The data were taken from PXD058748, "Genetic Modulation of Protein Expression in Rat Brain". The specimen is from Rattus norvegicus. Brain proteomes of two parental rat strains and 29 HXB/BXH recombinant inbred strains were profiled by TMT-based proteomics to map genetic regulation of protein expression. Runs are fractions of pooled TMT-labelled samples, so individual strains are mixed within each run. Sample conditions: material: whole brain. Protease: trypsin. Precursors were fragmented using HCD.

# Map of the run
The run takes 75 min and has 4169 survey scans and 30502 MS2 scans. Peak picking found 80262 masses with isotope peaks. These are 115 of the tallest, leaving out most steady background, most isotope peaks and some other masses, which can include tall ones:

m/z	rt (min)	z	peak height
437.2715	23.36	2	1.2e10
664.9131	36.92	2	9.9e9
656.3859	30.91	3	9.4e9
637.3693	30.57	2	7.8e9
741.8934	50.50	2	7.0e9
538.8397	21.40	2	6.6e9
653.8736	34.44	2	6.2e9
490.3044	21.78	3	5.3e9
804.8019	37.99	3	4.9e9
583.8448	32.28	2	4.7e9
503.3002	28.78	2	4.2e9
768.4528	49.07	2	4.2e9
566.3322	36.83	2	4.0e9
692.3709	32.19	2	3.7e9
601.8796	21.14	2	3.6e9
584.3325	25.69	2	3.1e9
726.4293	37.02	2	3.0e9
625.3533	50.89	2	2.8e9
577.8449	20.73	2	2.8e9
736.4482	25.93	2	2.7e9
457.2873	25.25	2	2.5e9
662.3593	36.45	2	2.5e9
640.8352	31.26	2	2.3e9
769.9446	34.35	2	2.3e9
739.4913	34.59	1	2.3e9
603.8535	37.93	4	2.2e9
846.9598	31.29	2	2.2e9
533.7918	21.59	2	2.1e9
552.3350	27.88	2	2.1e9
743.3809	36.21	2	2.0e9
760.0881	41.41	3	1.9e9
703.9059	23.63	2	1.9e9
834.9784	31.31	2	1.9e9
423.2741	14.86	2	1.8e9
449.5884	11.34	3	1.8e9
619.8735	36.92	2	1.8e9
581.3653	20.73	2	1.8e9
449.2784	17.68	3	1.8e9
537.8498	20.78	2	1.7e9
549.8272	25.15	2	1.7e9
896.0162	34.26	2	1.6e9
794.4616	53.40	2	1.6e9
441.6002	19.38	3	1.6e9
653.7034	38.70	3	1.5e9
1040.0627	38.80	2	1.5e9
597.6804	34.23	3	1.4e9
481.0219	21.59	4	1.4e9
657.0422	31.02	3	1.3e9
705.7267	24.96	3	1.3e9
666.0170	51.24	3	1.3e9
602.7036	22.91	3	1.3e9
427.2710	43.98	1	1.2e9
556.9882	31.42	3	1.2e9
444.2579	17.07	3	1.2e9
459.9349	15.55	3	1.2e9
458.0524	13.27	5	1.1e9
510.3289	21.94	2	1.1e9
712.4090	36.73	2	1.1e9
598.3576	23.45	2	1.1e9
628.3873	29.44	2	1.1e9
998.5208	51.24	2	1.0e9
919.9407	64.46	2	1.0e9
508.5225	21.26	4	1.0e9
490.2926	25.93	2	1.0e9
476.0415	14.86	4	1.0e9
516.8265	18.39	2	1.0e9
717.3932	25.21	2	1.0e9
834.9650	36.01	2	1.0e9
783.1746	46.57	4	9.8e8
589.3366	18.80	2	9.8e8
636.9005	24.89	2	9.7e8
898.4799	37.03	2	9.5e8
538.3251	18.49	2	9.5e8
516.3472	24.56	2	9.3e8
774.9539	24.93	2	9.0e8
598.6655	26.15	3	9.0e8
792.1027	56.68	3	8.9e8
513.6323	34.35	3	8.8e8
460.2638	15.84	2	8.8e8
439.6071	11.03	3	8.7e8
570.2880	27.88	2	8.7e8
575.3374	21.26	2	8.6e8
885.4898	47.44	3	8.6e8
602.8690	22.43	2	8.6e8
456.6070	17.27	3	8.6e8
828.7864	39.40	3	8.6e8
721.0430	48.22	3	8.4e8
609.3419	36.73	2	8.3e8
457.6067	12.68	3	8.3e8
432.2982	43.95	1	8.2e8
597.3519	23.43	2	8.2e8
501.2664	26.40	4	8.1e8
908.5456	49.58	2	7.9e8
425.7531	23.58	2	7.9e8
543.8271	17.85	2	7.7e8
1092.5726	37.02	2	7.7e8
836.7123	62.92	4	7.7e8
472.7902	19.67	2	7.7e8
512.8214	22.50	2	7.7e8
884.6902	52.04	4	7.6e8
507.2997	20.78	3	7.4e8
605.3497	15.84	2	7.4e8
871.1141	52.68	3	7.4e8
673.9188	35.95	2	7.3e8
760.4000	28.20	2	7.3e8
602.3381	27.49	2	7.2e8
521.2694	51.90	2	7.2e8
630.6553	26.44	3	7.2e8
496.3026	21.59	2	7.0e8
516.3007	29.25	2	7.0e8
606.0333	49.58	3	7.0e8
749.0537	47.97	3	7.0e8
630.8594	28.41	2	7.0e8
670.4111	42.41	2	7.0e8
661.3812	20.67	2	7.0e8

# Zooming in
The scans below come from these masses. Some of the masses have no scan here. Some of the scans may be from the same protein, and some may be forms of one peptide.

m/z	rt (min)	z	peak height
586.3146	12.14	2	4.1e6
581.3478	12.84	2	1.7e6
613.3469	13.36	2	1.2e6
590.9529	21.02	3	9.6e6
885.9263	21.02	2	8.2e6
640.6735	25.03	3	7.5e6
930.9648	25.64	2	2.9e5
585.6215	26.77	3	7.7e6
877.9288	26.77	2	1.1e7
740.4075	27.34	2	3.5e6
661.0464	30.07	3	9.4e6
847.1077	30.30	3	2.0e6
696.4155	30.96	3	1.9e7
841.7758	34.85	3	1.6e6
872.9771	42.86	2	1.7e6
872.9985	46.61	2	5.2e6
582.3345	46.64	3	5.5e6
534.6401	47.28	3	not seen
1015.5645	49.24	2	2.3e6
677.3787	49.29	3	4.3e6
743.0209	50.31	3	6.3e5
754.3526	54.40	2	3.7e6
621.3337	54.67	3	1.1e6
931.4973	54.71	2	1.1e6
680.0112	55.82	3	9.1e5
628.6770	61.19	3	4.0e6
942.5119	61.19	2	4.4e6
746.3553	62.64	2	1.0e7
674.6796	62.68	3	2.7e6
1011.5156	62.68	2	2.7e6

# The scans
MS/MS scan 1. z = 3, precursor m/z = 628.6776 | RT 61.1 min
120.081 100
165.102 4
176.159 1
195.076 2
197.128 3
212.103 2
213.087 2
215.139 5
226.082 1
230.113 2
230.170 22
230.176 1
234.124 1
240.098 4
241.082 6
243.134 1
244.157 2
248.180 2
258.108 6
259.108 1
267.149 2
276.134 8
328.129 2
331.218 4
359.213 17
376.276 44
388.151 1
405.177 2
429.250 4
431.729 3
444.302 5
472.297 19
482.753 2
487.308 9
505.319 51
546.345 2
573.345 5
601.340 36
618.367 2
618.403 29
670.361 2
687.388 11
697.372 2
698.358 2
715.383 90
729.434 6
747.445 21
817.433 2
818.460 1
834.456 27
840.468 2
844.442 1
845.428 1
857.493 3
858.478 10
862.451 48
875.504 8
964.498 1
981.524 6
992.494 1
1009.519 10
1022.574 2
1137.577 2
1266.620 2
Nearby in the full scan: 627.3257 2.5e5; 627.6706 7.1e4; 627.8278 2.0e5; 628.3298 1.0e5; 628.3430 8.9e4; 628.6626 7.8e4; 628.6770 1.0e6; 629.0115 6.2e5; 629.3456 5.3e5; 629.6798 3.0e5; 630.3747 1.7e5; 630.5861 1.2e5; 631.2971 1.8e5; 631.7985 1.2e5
Annotated peaks:
120.081	imm. F
215.139	int(LE-CO)
230.113	int(QE-CO)
230.170	whole tag
240.098	int(QE-H2O)
243.134	int(LE)
244.157	y2-H2O++
258.108	int(QE)
276.134	int(FQ)
331.218	a1
359.213	b1
376.276	y1
405.177	int(FQE)
429.250	y5-H2O++
444.302	a2
472.297	b2
487.308	y2-H2O
505.319	y2
573.345	a3
601.340	b3
618.403	y3
687.388	a4
697.372	b4-H2O
698.358	b4-NH3
715.383	b4
729.434	y4-H2O
747.445	y4
834.456	a5
844.442	b5-H2O
845.428	b5-NH3
857.493	y5-H2O
858.478	y5-NH3
862.451	b5
875.504	y5
981.524	a6
992.494	b6-NH3
1009.519	b6
1022.574	y6
1137.577	b7
1266.620	b8
Likeliest peptide: (+229.16)-ELENFFQELEK(+229.16)
Confidence: 99%
Source protein: Calretinin (Calb2, P47728)

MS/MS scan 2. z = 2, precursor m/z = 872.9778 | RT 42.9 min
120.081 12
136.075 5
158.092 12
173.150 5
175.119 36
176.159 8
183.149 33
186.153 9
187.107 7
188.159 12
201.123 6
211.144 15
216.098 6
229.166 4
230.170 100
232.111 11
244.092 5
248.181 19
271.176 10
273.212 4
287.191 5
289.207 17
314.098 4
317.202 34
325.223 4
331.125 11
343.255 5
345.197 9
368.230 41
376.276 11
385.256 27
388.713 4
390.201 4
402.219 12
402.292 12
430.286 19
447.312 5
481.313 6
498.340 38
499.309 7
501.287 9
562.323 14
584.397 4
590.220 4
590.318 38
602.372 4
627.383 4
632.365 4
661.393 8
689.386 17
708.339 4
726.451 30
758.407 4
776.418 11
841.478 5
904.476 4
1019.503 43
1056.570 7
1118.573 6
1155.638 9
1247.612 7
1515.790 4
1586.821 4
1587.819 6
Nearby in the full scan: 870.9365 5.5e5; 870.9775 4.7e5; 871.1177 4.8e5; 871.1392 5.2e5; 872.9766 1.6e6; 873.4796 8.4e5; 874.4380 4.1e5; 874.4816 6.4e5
Annotated peaks:
158.092	y1-NH3
175.119	y1
183.149	int(LP-CO)
187.107	int(VS)
211.144	int(LP)
216.098	int(SQ)
230.170	whole tag
244.092	int(QD)
271.176	y2-NH3
289.207	a1
317.202	b1
331.125	int(SQD)
368.230	y3-NH3
385.256	y3
402.292	a2
430.286	b2
481.313	y4-NH3
498.340	y4
562.323	a3
590.318	b3
627.383	y5
661.393	a4
689.386	b4
726.451	y6
758.407	b5-H2O
776.418	b5
841.478	y7
904.476	b6
1019.503	b7
1056.570	y9
1118.573	b8
1155.638	y10
1247.612	b9
Likeliest peptide: (+229.16)-SLC(+57.02)VSQDVELPIR
Confidence: 99%
Source protein: Lateral signaling target protein 2 homolog (Zfyve28, A0A8I5ZMR3)

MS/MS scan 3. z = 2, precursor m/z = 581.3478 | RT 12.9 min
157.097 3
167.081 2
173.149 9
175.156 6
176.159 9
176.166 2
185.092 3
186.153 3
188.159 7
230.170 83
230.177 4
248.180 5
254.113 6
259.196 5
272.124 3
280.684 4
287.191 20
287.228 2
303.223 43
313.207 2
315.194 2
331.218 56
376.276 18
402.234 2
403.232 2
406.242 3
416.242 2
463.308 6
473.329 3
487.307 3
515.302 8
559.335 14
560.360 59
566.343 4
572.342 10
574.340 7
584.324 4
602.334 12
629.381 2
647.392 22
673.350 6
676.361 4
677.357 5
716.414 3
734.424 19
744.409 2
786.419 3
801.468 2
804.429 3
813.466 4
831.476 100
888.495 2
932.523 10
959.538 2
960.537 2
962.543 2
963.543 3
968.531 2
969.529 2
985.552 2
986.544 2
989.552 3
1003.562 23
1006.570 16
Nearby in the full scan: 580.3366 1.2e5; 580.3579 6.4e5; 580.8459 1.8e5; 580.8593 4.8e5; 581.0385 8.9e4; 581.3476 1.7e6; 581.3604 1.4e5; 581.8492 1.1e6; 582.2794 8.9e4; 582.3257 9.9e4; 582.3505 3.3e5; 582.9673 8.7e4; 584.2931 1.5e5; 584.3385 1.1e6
Annotated peaks:
157.097	int(PS-CO)
167.081	int(PS-H2O)
185.092	int(PS)
230.170	whole tag
254.113	int(PSS-H2O)
272.124	int(PSS)
303.223	a1
315.194	y4-H2O++
331.218	b1
376.276	y1
416.242	y6++
463.308	y2
487.307	a3
515.302	b3
560.360	y3
572.342	parent-H2O++
574.340	a4
584.324	b4-H2O
602.334	b4
629.381	y4-H2O
647.392	y4
716.414	y5-H2O
734.424	y5
786.419	b6
813.466	y6-H2O
831.476	y6
Likeliest peptide: (+229.16)-TPSSPSK(+229.16)
Confidence: 99%
Source protein: Transforming, acidic coiled-coil containing protein 2 (Tacc2, A0A0G2K598)

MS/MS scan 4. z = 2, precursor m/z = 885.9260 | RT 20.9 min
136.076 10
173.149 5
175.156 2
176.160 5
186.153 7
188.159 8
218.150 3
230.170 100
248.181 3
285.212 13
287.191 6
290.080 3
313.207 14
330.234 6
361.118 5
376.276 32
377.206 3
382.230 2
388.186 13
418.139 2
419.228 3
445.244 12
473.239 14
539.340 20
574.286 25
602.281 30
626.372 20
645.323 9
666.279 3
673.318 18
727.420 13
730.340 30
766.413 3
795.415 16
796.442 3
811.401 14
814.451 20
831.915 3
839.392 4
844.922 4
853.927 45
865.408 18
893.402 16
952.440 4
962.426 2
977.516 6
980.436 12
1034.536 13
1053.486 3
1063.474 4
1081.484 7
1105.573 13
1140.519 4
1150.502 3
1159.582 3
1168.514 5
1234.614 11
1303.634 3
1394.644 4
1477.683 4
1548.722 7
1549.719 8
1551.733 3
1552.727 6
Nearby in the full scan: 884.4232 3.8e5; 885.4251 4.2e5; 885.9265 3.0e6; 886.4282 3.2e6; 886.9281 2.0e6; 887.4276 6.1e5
Annotated peaks:
136.076	imm. Y
230.170	whole tag
361.118	int(C(+57.02)EA)
376.276	y1
377.206	b1
418.139	int(C(+57.02)EAG)
473.239	b2-CH4SO
539.340	y2
602.281	b3-CH4SO
626.372	y3
666.279	b3
673.318	b4-CH4SO
727.420	y4
730.340	b5-CH4SO
796.442	y5-H2O
814.451	y5
853.927	parent-CH4SO++
893.402	b6-CH4SO
977.516	y6
980.436	b7-CH4SO
1034.536	y7
1081.484	b8-CH4SO
1105.573	y8
1168.514	b9-CH4SO
1234.614	y9
1394.644	y10
Likeliest peptide: (+229.16)-M(+15.99)C(+57.02)EAGYSTSYK(+229.16)
Confidence: 99%
Source protein: Cathepsin B (Ctsb, P00787)

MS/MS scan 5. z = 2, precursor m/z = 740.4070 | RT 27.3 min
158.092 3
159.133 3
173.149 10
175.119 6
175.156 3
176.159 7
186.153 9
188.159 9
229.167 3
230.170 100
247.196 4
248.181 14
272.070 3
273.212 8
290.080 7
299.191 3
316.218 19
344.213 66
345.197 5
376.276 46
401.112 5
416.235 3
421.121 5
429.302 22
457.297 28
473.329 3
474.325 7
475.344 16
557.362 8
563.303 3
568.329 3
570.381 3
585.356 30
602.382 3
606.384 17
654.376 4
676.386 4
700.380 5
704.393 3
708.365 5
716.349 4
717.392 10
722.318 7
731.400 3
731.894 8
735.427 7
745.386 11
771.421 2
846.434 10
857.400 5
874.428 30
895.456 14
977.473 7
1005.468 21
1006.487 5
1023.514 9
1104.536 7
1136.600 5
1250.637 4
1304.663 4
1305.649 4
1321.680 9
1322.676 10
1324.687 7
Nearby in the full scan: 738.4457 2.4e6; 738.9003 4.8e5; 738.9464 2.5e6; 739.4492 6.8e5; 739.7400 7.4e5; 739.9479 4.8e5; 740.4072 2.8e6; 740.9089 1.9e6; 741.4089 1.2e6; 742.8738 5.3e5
Annotated peaks:
230.170	whole tag
272.070	int(C(+57.02)E-H2O)
290.080	int(C(+57.02)E)
316.218	a1
344.213	b1
376.276	y1
421.121	int(C(+57.02)EM)
429.302	a2
457.297	b2
475.344	y2
557.362	a3
568.329	b3-NH3
585.356	b3
606.384	y3
717.392	a4
731.400	parent-H2O++
731.894	parent-NH3++
735.427	y4
745.386	b4
846.434	a5
857.400	b5-NH3
874.428	b5
895.456	y5
977.473	a6
1005.468	b6
1006.487	y6-NH3
1023.514	y6
1104.536	b7
1136.600	y7
Likeliest peptide: (+229.16)-NLQC(+57.02)EMVK(+229.16)
Confidence: 99%
Source protein: CCN family member 3 (Ccn3, Q9QZQ5)

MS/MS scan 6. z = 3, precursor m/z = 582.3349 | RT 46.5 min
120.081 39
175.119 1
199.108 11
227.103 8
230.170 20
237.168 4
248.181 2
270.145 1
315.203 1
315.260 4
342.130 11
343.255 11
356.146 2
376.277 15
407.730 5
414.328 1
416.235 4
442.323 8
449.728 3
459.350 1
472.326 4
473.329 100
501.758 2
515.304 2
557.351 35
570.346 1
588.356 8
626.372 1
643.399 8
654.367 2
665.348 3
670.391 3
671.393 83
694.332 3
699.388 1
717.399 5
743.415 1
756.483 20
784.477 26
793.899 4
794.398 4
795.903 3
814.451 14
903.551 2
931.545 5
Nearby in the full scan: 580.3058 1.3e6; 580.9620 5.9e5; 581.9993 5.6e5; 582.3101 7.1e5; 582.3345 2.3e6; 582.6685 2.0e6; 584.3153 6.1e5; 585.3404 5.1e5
Annotated peaks:
120.081	imm. F
199.108	int(PE-CO)
227.103	int(PE)
230.170	whole tag
237.168	y2++
315.260	a1
342.130	int(PED)
343.255	b1
376.277	y1
407.730	y5++
414.328	a2
442.323	b2
473.329	y2
557.351	b3
570.346	y3-H2O
588.356	y3
643.399	a4
654.367	b4-NH3
671.393	b4
699.388	y4-H2O
717.399	y4
756.483	a5
784.477	b5
814.451	y5
903.551	a6
931.545	b6
Likeliest peptide: (+229.16)-LVDNIFPEDPK(+229.16)
Confidence: 99%
Source protein: EFR3 homolog A (Efr3a, A0ABK0LXL3)

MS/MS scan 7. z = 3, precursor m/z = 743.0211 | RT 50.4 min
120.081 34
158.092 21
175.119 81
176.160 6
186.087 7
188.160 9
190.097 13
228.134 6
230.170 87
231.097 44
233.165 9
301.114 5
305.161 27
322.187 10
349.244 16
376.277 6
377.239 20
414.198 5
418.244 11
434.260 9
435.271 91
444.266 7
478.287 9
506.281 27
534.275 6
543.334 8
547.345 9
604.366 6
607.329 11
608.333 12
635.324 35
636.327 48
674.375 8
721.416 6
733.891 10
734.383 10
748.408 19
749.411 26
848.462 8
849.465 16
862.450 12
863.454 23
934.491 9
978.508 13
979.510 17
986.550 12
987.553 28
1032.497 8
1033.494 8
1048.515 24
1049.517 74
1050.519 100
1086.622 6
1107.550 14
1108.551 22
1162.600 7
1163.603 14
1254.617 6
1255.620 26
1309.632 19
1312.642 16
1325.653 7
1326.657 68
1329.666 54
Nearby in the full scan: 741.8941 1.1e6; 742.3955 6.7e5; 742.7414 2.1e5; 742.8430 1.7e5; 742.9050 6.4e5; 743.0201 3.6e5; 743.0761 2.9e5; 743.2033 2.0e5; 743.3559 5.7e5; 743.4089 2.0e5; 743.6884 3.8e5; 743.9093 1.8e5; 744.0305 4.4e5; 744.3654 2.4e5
Annotated peaks:
120.081	imm. F
158.092	y1-NH3
175.119	y1
230.170	whole tag
418.244	y4
444.266	b2
543.334	b3
674.375	b4
Likeliest peptide: (+229.16)-VDVMQQC(+57.02)DDGWFVGVSR
Confidence: 90%
Source protein: Vinexin (Sorbs3, A6HTJ5)
Likely also present: (+229.16)-FEELNADLFR [z=2] - y2 322.187, y3 435.271, b2 506.281, b3 635.324, b4 748.408, y7 848.462, b5 862.450, b7 1048.515

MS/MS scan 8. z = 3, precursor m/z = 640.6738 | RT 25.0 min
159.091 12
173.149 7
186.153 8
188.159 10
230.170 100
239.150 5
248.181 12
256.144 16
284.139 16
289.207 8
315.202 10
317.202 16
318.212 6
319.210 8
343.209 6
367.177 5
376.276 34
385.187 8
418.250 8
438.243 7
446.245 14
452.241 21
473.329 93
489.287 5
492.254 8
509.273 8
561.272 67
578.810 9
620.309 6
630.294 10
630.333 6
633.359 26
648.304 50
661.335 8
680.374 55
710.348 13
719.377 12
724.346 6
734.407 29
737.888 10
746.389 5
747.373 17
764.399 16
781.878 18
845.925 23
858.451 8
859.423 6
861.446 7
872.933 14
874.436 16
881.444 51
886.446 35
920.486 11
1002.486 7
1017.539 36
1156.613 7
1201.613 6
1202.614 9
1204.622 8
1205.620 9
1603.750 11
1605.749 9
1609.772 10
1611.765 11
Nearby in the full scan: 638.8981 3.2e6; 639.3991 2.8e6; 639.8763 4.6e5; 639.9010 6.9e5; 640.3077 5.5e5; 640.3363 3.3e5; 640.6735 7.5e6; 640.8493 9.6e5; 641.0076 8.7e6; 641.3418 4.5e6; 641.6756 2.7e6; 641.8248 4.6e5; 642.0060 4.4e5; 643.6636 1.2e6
Annotated peaks:
159.091	imm. W
230.170	whole tag
256.144	int(PW-CO)
284.139	int(PW)
289.207	a1
317.202	b1
343.209	int(SVR)
367.177	int(PWT-H2O)
376.276	y1
385.187	int(PWT)
418.250	a2
446.245	b2
452.241	b6++
473.329	y2
492.254	b7-NH3++
509.273	y6++
561.272	b3
578.810	y7-NH3++
620.309	a4
630.294	b4-H2O
633.359	y3
648.304	b4
680.374	y9++
719.377	a5
724.346	b10++
734.407	y4
737.888	y10++
747.373	b5
886.446	b6-NH3
920.486	y5
1017.539	y6
1156.613	y7-NH3
Likeliest peptide: (+229.16)-SEDSVRPWTC(+57.02)PK(+229.16)
Confidence: 99%
Source protein: Signal-induced proliferation-associated 1-like protein 1 (Sipa1l1, O35412)

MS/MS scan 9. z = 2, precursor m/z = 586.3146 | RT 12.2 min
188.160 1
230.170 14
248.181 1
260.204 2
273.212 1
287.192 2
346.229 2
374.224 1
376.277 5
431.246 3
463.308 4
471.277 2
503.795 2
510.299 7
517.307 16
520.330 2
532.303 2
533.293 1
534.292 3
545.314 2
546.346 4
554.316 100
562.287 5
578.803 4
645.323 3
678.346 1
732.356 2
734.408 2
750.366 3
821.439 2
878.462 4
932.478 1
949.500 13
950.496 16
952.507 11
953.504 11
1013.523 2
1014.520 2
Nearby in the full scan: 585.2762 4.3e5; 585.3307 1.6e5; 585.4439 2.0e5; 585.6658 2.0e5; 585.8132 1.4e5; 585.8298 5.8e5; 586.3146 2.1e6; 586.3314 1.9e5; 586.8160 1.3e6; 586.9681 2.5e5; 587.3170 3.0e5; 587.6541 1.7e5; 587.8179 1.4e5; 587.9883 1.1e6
Annotated peaks:
230.170	whole tag
287.192	b1
346.229	a2
374.224	b2
376.277	y1
431.246	b3
463.308	y2
534.292	a4
546.346	y3-CH4SO
554.316	parent-CH4SO++
562.287	b4
645.323	b5-CH4SO
732.356	b6-CH4SO
734.408	y5-CH4SO
821.439	y6-CH4SO
Likeliest peptide: (+229.16)-GSGMM(+15.99)SK(+229.16)
Confidence: 90%
Source protein: Calretinin (Calb2, P47728)

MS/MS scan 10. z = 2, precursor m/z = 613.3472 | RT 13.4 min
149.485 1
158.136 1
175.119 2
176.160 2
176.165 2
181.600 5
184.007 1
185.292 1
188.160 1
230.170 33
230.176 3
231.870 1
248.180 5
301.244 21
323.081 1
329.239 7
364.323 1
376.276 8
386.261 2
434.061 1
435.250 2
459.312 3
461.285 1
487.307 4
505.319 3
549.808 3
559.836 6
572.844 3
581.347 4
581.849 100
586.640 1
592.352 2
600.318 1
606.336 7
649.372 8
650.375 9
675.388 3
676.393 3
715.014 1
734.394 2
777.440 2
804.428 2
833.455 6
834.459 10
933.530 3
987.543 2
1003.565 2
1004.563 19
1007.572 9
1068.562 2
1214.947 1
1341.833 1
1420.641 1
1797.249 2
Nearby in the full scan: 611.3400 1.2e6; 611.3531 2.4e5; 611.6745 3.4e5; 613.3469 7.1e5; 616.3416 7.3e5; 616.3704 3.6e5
Annotated peaks:
230.170	whole tag
301.244	a1
329.239	b1
376.276	y1
386.261	b2
459.312	a3
487.307	b3
505.319	y2
581.347	parent-CH4SO++
592.352	y3
675.388	y4-CH4SO
833.455	y6-CH4SO
Likeliest peptide: (+229.16)-VGTM(+15.99)SEK(+229.16)
Confidence: 75%
Source protein: Four and a half LIM domains protein 1 (Fhl1, A0A0G2K338), if the peptide is right

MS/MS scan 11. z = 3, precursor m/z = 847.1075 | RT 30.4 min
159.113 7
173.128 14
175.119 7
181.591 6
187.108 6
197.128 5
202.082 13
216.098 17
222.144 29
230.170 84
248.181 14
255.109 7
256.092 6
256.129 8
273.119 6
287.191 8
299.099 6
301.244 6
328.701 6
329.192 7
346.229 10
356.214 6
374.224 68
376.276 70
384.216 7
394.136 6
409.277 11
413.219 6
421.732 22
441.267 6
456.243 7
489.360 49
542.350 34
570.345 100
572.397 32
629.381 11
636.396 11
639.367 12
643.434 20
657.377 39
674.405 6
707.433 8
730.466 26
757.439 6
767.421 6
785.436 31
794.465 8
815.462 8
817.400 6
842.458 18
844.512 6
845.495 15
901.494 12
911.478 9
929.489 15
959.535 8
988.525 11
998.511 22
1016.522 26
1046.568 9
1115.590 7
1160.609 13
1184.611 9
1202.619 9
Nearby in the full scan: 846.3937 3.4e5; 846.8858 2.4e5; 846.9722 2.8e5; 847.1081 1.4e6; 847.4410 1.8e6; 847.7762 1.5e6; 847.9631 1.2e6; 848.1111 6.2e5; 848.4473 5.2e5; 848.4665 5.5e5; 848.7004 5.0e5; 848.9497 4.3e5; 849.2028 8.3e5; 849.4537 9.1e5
Annotated peaks:
159.113	int(VS-CO)
187.108	int(VS)
197.128	int(PV)
202.082	int(NS)
216.098	int(SQ)
230.170	whole tag
255.109	int(SQG-H2O)
273.119	int(SQG)
287.191	b1
346.229	a2
356.214	b2-H2O
374.224	b2
376.276	y1
489.360	y2
542.350	a4
570.345	b4
572.397	y3-CH4SO
629.381	a5
636.396	y3
639.367	b5-H2O
643.434	y4-CH4SO
657.377	b5
707.433	y4
730.466	y5-CH4SO
757.439	a6
767.421	b6-H2O
785.436	b6
794.465	y5
842.458	b7
845.495	y6-CH4SO
901.494	a8
911.478	b8-H2O
929.489	b8
959.535	y7-CH4SO
988.525	a9
998.511	b9-H2O
1016.522	b9
1046.568	y8-CH4SO
1115.590	b10
1160.609	y9-CH4SO
1184.611	b11-H2O
1202.619	b11
Likeliest peptide: (+229.16)-GSPVSQGSSVSLNSNDSAM(+15.99)LK(+229.16)
Confidence: 99%
Source protein: Signal-induced proliferation-associated 1-like protein 1 (Sipa1l1, O35412)

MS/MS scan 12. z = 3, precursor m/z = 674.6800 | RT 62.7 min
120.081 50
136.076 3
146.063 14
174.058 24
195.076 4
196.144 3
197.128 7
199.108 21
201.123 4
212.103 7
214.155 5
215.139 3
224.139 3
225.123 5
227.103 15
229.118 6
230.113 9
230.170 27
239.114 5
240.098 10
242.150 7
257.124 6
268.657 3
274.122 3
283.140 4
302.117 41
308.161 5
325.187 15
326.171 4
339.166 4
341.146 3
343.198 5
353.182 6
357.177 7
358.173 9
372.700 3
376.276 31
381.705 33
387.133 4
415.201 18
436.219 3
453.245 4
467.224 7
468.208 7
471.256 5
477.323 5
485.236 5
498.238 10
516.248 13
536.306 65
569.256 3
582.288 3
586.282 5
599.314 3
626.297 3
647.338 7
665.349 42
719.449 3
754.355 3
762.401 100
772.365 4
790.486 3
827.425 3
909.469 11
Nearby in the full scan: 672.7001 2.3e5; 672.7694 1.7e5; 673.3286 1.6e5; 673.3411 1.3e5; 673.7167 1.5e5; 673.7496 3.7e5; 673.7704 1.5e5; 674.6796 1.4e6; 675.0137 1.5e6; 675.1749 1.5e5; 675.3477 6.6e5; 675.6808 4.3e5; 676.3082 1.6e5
Annotated peaks:
120.081	imm. F
146.063	a1
174.058	b1
197.128	int(LT-H2O)
199.108	int(PE-CO)
201.123	int(LD-CO)
212.103	int(TQ-H2O)
214.155	int(QL-CO)
215.139	int(LT)
227.103	int(PE)
229.118	int(LD)
230.113	int(TQ)
230.170	whole tag
242.150	int(QL)
257.124	int(QQ)
268.657	y2++
274.122	a2
302.117	b2
325.187	int(QLT-H2O)
343.198	int(QLT)
357.177	int(QLD)
358.173	int(TQQ)
372.700	y4-H2O++
376.276	y1
381.705	y4++
387.133	int(PEC(+57.02))
415.201	b3
471.256	int(QLTQ)
485.236	int(QQLD)
498.238	b4-H2O
516.248	b4
536.306	y2
626.297	b5-H2O
647.338	y3-H2O
665.349	y3
754.355	b6-H2O
762.401	y4
772.365	b6
909.469	y5
Likeliest peptide: (+42.01)-MQLTQQLDLFPEC(+57.02)K(+229.16)
Confidence: 99%
Source protein: EKC/KEOPS complex subunit Tprkb (Tprkb, Q5PQR8)

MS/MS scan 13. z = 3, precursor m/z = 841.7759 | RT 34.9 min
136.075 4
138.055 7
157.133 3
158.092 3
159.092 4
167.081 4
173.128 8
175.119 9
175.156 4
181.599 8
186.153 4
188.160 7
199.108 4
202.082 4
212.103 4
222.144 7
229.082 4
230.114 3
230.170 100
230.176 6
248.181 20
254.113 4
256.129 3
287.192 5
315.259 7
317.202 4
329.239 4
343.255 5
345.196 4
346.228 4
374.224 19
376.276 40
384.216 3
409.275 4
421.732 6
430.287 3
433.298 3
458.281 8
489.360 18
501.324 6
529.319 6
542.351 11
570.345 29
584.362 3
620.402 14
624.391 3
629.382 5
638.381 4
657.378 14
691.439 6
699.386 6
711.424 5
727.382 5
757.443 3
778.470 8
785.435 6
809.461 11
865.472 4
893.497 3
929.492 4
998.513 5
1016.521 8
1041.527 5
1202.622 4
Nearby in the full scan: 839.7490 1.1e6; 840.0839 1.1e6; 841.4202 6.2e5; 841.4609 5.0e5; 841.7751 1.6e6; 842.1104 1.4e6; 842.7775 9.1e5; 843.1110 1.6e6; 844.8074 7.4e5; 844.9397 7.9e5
Compared with scan 11, this peptide measures about 15.99 Da lighter. Recurring here: scan 11's b4, b5, b6, b8, b9, b11, y1 and y2. Moved by the same mass: scan 11's y3 to 620.402, y4 to 691.439, y5 to 778.470.
Annotated peaks:
230.170	whole tag
287.192	b1
374.224	b2
376.276	y1
489.360	y2
542.351	a4
570.345	b4
620.402	y3
629.382	a5
657.378	b5
691.439	y4
757.443	a6
778.470	y5
785.435	b6
893.497	y6
929.492	b8
998.513	b9-H2O
1016.521	b9
1202.622	b11
Likeliest peptide: (+229.16)-GSPVSQGSSVSLNSNDSAMLK(+229.16)
Confidence: 99%
Source protein: Signal-induced proliferation-associated 1-like protein 1 (Sipa1l1, O35412)

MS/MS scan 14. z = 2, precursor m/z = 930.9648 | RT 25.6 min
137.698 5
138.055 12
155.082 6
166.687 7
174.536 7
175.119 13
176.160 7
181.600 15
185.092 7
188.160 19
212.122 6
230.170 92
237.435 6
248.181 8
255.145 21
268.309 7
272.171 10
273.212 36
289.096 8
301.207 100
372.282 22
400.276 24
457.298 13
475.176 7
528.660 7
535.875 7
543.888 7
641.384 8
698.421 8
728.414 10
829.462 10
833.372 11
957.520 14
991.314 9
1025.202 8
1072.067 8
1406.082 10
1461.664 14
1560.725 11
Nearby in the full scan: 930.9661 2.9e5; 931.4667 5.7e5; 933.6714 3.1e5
Annotated peaks:
155.082	int(GP)
175.119	y1
185.092	int(PS)
230.170	whole tag
255.145	y2-NH3
272.171	y2
273.212	a1
289.096	int(C(+57.02)Q)
301.207	b1
372.282	a2
400.276	b2
457.298	b3
475.176	int(C(+57.02)QW)
641.384	b5
728.414	b6
829.462	b7
833.372	y6
957.520	b8
1461.664	y13
1560.725	y14
Likeliest peptide: (+229.16)-AVGPSSTQAC(+57.02)QWSPR
Confidence: 99%
Source protein: Cytoplasmic FMR1-interacting protein (Cyfip2, A0A0G2JT63)

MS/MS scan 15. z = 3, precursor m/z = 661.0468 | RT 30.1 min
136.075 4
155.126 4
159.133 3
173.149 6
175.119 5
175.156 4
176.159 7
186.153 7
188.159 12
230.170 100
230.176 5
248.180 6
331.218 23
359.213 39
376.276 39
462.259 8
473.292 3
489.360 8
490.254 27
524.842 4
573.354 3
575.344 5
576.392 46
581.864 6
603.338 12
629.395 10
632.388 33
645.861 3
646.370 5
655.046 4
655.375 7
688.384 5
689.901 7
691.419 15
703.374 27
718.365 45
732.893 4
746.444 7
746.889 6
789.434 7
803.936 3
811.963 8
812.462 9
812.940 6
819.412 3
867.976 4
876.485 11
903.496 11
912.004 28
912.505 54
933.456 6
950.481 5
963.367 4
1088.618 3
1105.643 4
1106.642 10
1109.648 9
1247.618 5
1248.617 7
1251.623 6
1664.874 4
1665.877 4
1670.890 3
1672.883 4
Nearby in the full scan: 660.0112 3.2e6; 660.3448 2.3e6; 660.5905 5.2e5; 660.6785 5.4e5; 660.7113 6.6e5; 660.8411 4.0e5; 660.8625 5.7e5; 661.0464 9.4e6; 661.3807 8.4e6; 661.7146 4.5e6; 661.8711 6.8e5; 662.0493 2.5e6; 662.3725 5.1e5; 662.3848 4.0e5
Annotated peaks:
230.170	whole tag
331.218	a1
359.213	b1
376.276	y1
462.259	a2
473.292	int(K(+229.16)D)
489.360	y2
490.254	b2
524.842	y5++
573.354	y6-NH3++
575.344	a3
576.392	y3
581.864	y6++
603.338	b3
632.388	y7++
645.861	b7++
655.046	parent-H2O+++
655.375	parent-NH3+++
688.384	int(DTNK(+229.16))
689.901	y8++
691.419	y4
703.374	b8++
718.365	b4
746.444	y9++
746.889	b9++
811.963	y10++
812.462	y10++ isotope
819.412	b5
933.456	b6
Likeliest peptide: (+229.16)-EMLDTNK(+229.16)DSLK(+229.16)
Confidence: 99%
Source protein: AP-3 complex subunit beta (Ap3b2, A0ABK0LE23)

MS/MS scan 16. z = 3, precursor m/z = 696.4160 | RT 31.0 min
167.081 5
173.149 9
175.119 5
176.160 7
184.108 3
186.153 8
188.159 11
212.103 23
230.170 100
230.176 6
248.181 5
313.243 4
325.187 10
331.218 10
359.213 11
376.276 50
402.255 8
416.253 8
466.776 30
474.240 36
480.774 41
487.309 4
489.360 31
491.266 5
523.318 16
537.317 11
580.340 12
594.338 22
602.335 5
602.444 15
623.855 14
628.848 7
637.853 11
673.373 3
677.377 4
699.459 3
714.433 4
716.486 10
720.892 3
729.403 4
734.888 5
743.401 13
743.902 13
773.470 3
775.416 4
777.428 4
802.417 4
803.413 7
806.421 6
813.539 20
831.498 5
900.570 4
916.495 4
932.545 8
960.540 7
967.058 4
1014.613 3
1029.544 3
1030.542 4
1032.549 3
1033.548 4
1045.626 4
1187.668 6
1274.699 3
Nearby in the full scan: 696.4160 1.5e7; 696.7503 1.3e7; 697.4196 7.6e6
Annotated peaks:
184.108	int(PN-CO)
212.103	int(PN)
230.170	whole tag
325.187	int(PNL)
331.218	a1
359.213	b1
376.276	y1
416.253	b3++
474.240	b2
480.774	b4++
487.309	int(K(+229.16)E)
489.360	y2
537.317	b5++
594.338	b6++
602.335	int(DK(+229.16)E)
602.444	y3
628.848	b7-H2O++
637.853	b7++
677.377	b8-H2O++
699.459	y4-NH3
714.433	int(K(+229.16)EIN)
716.486	y4
734.888	b9-NH3++
743.401	b9++
743.902	b9++ isotope
813.539	y5
831.498	b3
900.570	y6
932.545	a4
960.540	b4
1014.613	y7
1187.668	b6
1274.699	b7
Likeliest peptide: (+229.16)-EDK(+229.16)EINSPNLLK(+229.16)
Confidence: 99%
Source protein: Son of sevenless homolog 1 (Drosophila) (Sos1, A6H9Q3)

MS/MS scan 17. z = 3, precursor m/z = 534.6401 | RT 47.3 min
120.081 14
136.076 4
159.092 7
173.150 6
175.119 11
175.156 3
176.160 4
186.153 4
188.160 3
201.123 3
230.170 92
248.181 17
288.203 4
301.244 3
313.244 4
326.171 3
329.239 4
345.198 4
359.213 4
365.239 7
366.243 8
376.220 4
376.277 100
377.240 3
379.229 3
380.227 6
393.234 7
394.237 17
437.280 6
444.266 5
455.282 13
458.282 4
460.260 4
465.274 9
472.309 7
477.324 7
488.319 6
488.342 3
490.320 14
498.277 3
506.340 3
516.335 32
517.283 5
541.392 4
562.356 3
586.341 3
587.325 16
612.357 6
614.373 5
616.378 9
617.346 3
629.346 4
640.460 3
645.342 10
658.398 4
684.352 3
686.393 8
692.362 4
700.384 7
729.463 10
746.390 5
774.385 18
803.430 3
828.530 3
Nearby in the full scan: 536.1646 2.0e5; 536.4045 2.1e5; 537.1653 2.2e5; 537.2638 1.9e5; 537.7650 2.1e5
Annotated peaks:
175.119	y1
230.170	whole tag
288.203	y2
359.213	b1
460.260	b2
488.319	y4
517.283	b3
616.378	y5
617.346	a4
645.342	b4
729.463	y6
746.390	a5
774.385	b5
828.530	y7
Likeliest peptide: (+229.16)-ETGQEVLQSLIR
Confidence: 90%
Source protein: Chromodomain helicase DNA binding protein 2 (Chd2, A0A0G2KA92)

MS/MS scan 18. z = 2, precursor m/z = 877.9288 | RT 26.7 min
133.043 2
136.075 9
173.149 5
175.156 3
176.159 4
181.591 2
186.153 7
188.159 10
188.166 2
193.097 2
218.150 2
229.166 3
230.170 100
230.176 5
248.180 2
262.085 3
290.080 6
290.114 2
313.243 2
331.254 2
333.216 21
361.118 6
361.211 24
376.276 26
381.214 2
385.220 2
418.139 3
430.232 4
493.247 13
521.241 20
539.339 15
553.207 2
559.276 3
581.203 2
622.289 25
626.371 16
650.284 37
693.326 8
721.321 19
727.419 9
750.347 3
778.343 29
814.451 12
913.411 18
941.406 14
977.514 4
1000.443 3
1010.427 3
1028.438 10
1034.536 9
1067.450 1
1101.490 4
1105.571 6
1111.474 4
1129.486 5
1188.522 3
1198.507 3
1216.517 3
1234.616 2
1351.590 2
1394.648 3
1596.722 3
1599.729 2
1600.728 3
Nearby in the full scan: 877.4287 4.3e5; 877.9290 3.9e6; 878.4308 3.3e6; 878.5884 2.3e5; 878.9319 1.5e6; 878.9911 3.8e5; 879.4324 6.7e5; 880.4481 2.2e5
Compared with scan 4, this peptide measures about 15.99 Da lighter. Shared peaks include that scan's y3, y4, y5, y6, y7, y8, y9 and y10. Shifted by that mass: that scan's b1 to 361.211, b3 to 650.284.
Annotated peaks:
133.043	imm. C(cam)
136.075	imm. Y
230.170	whole tag
262.085	int(C(+57.02)E-CO)
290.080	int(C(+57.02)E)
333.216	a1
361.118	int(C(+57.02)EA)
361.211	b1
376.276	y1
418.139	int(C(+57.02)EAG)
493.247	a2
521.241	b2
539.339	y2
622.289	a3
626.371	y3
650.284	b3
693.326	a4
721.321	b4
727.419	y4
750.347	a5
778.343	b5
814.451	y5
913.411	a6
941.406	b6
977.514	y6
1000.443	a7
1010.427	b7-H2O
1028.438	b7
1034.536	y7
1101.490	a8
1105.571	y8
1111.474	b8-H2O
1129.486	b8
1188.522	a9
1198.507	b9-H2O
1216.517	b9
1234.616	y9
1394.648	y10
Likeliest peptide: (+229.16)-MC(+57.02)EAGYSTSYK(+229.16)
Confidence: 99%
Source protein: Cathepsin B (Ctsb, P00787)

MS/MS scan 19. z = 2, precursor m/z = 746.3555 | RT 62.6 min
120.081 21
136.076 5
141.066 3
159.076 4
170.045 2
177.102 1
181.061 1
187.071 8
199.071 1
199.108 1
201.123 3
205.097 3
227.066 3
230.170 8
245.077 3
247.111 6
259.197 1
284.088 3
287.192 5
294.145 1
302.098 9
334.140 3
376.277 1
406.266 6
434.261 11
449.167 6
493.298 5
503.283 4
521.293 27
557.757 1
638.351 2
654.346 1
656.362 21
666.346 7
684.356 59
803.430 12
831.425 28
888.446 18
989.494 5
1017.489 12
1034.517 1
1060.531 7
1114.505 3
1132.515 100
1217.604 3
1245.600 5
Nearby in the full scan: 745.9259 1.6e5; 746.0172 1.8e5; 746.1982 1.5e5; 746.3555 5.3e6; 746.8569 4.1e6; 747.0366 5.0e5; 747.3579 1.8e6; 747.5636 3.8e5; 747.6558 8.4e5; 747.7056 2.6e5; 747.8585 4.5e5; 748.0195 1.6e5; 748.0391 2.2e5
Annotated peaks:
120.081	imm. F
136.076	imm. Y
159.076	int(GE-CO)
177.102	int(FG-CO)
187.071	int(GE)
205.097	int(FG)
227.066	int(ED-H2O)
230.170	whole tag
245.077	int(ED)
247.111	y2
259.197	a1
284.088	int(GED-H2O)
287.192	b1
302.098	int(GED)
334.140	int(FGE)
406.266	a2
434.261	b2
449.167	int(FGED)
493.298	a3
503.283	b3-H2O
521.293	b3
656.362	a4
666.346	b4-H2O
684.356	b4
803.430	a5
831.425	b5
888.446	b6
989.494	a7
1017.489	b7
1114.505	b8-H2O
1132.515	b8
1217.604	a9
1245.600	b9
Likeliest peptide: (+229.16)-GFSYFGEDLMP
Confidence: 99%
Source protein: Protein kinase C epsilon type (Prkce, P09216)

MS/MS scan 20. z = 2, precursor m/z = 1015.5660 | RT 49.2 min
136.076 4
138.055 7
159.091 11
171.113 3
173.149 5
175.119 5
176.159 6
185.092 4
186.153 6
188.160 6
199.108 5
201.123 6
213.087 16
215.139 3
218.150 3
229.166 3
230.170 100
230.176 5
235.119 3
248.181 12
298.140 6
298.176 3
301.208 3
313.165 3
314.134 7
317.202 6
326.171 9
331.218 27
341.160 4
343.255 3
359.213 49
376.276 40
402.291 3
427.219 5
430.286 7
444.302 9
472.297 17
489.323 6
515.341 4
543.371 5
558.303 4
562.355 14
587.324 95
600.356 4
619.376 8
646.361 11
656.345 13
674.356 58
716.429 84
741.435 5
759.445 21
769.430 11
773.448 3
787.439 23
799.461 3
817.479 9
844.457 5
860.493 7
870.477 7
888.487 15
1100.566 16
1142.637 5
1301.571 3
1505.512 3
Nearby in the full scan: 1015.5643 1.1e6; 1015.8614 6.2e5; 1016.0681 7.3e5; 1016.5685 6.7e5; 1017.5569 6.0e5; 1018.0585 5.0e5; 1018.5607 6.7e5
Annotated peaks:
159.091	imm. W
171.113	int(TP-CO)
185.092	int(PD-CO)
199.108	int(TP)
201.123	int(SI)
213.087	int(PD)
215.139	int(IT)
230.170	whole tag
314.134	int(TPD)
326.171	int(PDI)
331.218	a1
341.160	int(PGW)
359.213	b1
376.276	y1
427.219	int(ITPD)
444.302	a2
472.297	b2
562.355	y2
587.324	b3
619.376	y3
646.361	a4
656.345	b4-H2O
674.356	b4
716.429	y4
759.445	a5
769.430	b5-H2O
787.439	b5
799.461	y5-H2O
817.479	y5
860.493	a6
870.477	b6-H2O
888.487	b6
1100.566	b8
1142.637	y8
Likeliest peptide: (+229.16)-ELDSITPDITPGWK(+229.16)
Confidence: 99%
Source protein: MICOS complex subunit Mic60 (Immt, Q3KR86)

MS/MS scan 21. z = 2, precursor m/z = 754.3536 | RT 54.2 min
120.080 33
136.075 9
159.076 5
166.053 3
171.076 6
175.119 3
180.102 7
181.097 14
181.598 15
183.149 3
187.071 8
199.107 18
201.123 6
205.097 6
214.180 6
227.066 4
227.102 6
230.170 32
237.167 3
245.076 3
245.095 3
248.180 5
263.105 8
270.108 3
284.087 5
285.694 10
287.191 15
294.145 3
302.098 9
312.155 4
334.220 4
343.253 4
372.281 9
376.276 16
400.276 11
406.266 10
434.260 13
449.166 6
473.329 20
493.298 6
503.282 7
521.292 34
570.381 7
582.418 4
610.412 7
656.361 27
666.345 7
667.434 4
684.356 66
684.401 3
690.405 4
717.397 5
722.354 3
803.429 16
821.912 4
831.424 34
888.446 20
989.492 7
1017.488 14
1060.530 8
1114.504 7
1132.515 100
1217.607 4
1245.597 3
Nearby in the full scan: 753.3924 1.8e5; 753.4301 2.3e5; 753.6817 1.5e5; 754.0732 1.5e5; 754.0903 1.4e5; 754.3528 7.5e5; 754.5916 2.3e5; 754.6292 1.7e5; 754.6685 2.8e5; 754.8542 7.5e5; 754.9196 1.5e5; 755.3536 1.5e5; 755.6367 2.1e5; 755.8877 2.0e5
Relative to scan 19, the neutral mass is about 16.00 Da heavier. Recurring here: scan 19's b2, b3, b4, b5, b6, b7, b8 and b9. Shifted by that mass: that scan's y2 to 263.105.
Annotated peaks:
120.080	imm. F
136.075	imm. Y
159.076	int(GE-CO)
187.071	int(GE)
199.107	y2-CH4SO
205.097	int(FG)
227.066	int(ED-H2O)
230.170	whole tag
245.076	int(ED)
245.095	y2-H2O
263.105	y2
284.087	int(GED-H2O)
287.191	b1
302.098	int(GED)
406.266	a2
434.260	b2
449.166	int(FGED)
493.298	a3
503.282	b3-H2O
521.292	b3
656.361	a4
666.345	b4-H2O
684.356	b4
722.354	parent-CH4SO++
803.429	a5
831.424	b5
888.446	b6
989.492	a7
1017.488	b7
1114.504	b8-H2O
1132.515	b8
1217.607	a9
1245.597	b9
Likeliest peptide: (+229.16)-GFSYFGEDLM(+15.99)P
Confidence: 99%
Source protein: Protein kinase C epsilon type (Prkce, P09216)

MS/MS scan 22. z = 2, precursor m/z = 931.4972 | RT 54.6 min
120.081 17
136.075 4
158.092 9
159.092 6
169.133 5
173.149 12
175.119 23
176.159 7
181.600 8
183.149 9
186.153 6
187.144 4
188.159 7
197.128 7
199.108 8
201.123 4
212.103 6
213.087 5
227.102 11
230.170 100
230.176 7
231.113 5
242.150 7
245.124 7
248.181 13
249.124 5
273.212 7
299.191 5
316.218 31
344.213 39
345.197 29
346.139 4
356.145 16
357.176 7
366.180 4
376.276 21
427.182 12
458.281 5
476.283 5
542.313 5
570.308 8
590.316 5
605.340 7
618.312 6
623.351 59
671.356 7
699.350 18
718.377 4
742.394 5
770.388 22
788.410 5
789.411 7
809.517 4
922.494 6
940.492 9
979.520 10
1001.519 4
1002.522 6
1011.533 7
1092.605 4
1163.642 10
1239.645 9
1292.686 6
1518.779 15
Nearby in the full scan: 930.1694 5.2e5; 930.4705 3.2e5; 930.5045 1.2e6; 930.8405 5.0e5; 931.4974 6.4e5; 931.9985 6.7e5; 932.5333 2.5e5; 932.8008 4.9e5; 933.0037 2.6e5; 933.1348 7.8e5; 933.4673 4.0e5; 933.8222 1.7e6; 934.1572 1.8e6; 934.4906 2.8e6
Annotated peaks:
120.081	imm. F
158.092	y1-NH3
175.119	y1
199.108	int(PE-CO)
201.123	int(LS)
227.102	int(PE)
230.170	whole tag
231.113	int(FT-H2O)
242.150	int(AIG)
245.124	y2-NH3
249.124	int(FT)
316.218	a1
344.213	b1
356.145	int(PEE)
357.176	int(GALD)
427.182	int(PEEA)
476.283	y4
542.313	a3
570.308	b3
605.340	y5-H2O
623.351	y5
671.356	a4
699.350	b4
742.394	a5
770.388	b5
922.494	y8
940.492	b7
979.520	y9
1011.533	b8
1092.605	y10
1163.642	y11
1239.645	b10
1292.686	y12
1518.779	y14
Likeliest peptide: (+229.16)-NPEEAIGALDFTLSR
Confidence: 99%
Source protein: Protein transport protein sec16 (Sec16a, A0A8I5ZTA3)

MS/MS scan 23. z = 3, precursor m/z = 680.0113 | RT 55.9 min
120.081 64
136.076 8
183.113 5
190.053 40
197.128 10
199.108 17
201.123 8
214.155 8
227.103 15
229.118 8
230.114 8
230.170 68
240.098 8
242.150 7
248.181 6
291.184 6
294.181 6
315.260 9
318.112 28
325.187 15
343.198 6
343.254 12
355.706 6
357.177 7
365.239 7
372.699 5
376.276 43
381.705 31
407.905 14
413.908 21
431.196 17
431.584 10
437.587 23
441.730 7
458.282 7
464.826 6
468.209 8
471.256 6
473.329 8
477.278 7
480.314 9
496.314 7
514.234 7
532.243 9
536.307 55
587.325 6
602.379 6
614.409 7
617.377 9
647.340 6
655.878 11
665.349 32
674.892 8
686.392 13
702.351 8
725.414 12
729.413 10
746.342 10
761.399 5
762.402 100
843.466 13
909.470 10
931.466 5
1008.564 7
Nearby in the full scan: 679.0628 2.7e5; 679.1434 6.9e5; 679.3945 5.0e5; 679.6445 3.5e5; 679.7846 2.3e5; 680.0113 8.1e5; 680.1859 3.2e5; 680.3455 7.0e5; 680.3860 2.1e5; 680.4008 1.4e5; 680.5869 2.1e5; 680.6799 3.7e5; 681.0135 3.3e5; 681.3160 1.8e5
Relative to scan 12, the neutral mass is about 15.99 Da heavier. The peaks in common include that scan's y1, y2, y3, y4, y4++ and y5. Moved by the same mass: that scan's b1 to 190.053, b2 to 318.112, b3 to 431.196, b4 to 532.243.
Annotated peaks:
120.081	imm. F
190.053	b1
199.108	int(PE-CO)
201.123	int(LD-CO)
214.155	int(QL-CO)
227.103	int(PE)
229.118	int(LD)
230.114	int(TQ)
230.170	whole tag
242.150	int(QL)
318.112	b2
325.187	int(QLT-H2O)
343.198	int(QLT)
357.177	int(QLD)
372.699	y4-H2O++
376.276	y1
381.705	y4++
431.196	b3
471.256	int(QLTQ)
514.234	b4-H2O
532.243	b4
536.307	y2
647.340	y3-H2O
665.349	y3
762.402	y4
909.470	y5
Likeliest peptide: (+42.01)-M(+15.99)QLTQQLDLFPEC(+57.02)K(+229.16)
Confidence: 99%
Source protein: EKC/KEOPS complex subunit Tprkb (Tprkb, Q5PQR8)

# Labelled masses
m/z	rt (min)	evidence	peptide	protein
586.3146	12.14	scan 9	(+229.16)-GSGMM(+15.99)SK(+229.16)	Calb2
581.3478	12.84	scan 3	(+229.16)-TPSSPSK(+229.16)	Tacc2
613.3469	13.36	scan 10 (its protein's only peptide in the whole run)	(+229.16)-VGTM(+15.99)SEK(+229.16) (uncertain)	Fhl1, if the peptide is right (rests on one peptide)
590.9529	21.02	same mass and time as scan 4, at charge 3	(+229.16)-M(+15.99)C(+57.02)EAGYSTSYK(+229.16)	Ctsb
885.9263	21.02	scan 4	(+229.16)-M(+15.99)C(+57.02)EAGYSTSYK(+229.16)	Ctsb
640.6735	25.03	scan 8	(+229.16)-SEDSVRPWTC(+57.02)PK(+229.16)	Sipa1l1
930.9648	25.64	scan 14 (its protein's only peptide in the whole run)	(+229.16)-AVGPSSTQAC(+57.02)QWSPR	Cyfip2 (rests on one peptide)
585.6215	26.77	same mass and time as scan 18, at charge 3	(+229.16)-MC(+57.02)EAGYSTSYK(+229.16)	Ctsb
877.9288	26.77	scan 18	(+229.16)-MC(+57.02)EAGYSTSYK(+229.16)	Ctsb
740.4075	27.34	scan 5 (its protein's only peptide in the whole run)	(+229.16)-NLQC(+57.02)EMVK(+229.16)	Ccn3 (rests on one peptide)
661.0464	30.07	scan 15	(+229.16)-EMLDTNK(+229.16)DSLK(+229.16)	Ap3b2
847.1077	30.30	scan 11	(+229.16)-GSPVSQGSSVSLNSNDSAM(+15.99)LK(+229.16)	Sipa1l1
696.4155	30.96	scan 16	(+229.16)-EDK(+229.16)EINSPNLLK(+229.16)	Sos1
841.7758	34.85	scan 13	(+229.16)-GSPVSQGSSVSLNSNDSAMLK(+229.16)	Sipa1l1
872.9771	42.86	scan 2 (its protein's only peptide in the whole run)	(+229.16)-SLC(+57.02)VSQDVELPIR	Zfyve28 (rests on one peptide)
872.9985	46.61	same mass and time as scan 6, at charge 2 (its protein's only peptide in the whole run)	(+229.16)-LVDNIFPEDPK(+229.16)	Efr3a (rests on one peptide)
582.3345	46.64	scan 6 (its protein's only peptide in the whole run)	(+229.16)-LVDNIFPEDPK(+229.16)	Efr3a (rests on one peptide)
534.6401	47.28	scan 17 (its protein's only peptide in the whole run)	(+229.16)-ETGQEVLQSLIR	Chd2 (rests on one peptide)
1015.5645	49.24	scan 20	(+229.16)-ELDSITPDITPGWK(+229.16)	Immt
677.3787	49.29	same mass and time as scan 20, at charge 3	(+229.16)-ELDSITPDITPGWK(+229.16)	Immt
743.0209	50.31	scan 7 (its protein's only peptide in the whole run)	(+229.16)-VDVMQQC(+57.02)DDGWFVGVSR	Sorbs3 (rests on one peptide)
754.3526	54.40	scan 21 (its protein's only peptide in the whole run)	(+229.16)-GFSYFGEDLM(+15.99)P	Prkce (rests on one peptide)
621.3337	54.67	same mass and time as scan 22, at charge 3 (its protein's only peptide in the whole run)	(+229.16)-NPEEAIGALDFTLSR	Sec16a (rests on one peptide)
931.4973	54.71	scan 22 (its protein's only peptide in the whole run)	(+229.16)-NPEEAIGALDFTLSR	Sec16a (rests on one peptide)
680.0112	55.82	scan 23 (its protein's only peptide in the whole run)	(+42.01)-M(+15.99)QLTQQLDLFPEC(+57.02)K(+229.16)	Tprkb (rests on one peptide)
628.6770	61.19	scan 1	(+229.16)-ELENFFQELEK(+229.16)	Calb2
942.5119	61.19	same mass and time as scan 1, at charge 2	(+229.16)-ELENFFQELEK(+229.16)	Calb2
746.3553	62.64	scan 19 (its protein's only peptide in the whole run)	(+229.16)-GFSYFGEDLMP	Prkce (rests on one peptide)
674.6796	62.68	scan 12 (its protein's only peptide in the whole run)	(+42.01)-MQLTQQLDLFPEC(+57.02)K(+229.16)	Tprkb (rests on one peptide)
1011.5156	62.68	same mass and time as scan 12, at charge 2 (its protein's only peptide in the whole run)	(+42.01)-MQLTQQLDLFPEC(+57.02)K(+229.16)	Tprkb (rests on one peptide)

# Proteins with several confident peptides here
- Scans 1 and 9: 2 peptides of Calretinin (Calb2, P47728). These scans cover residues 40-50 and 54-60 of its 271 residues.
- Scans 8, 11 and 13: 2 peptides of Signal-induced proliferation-associated 1-like protein 1 (Sipa1l1, O35412). These scans cover residues 113-133 and 318-329 of its 1822 residues.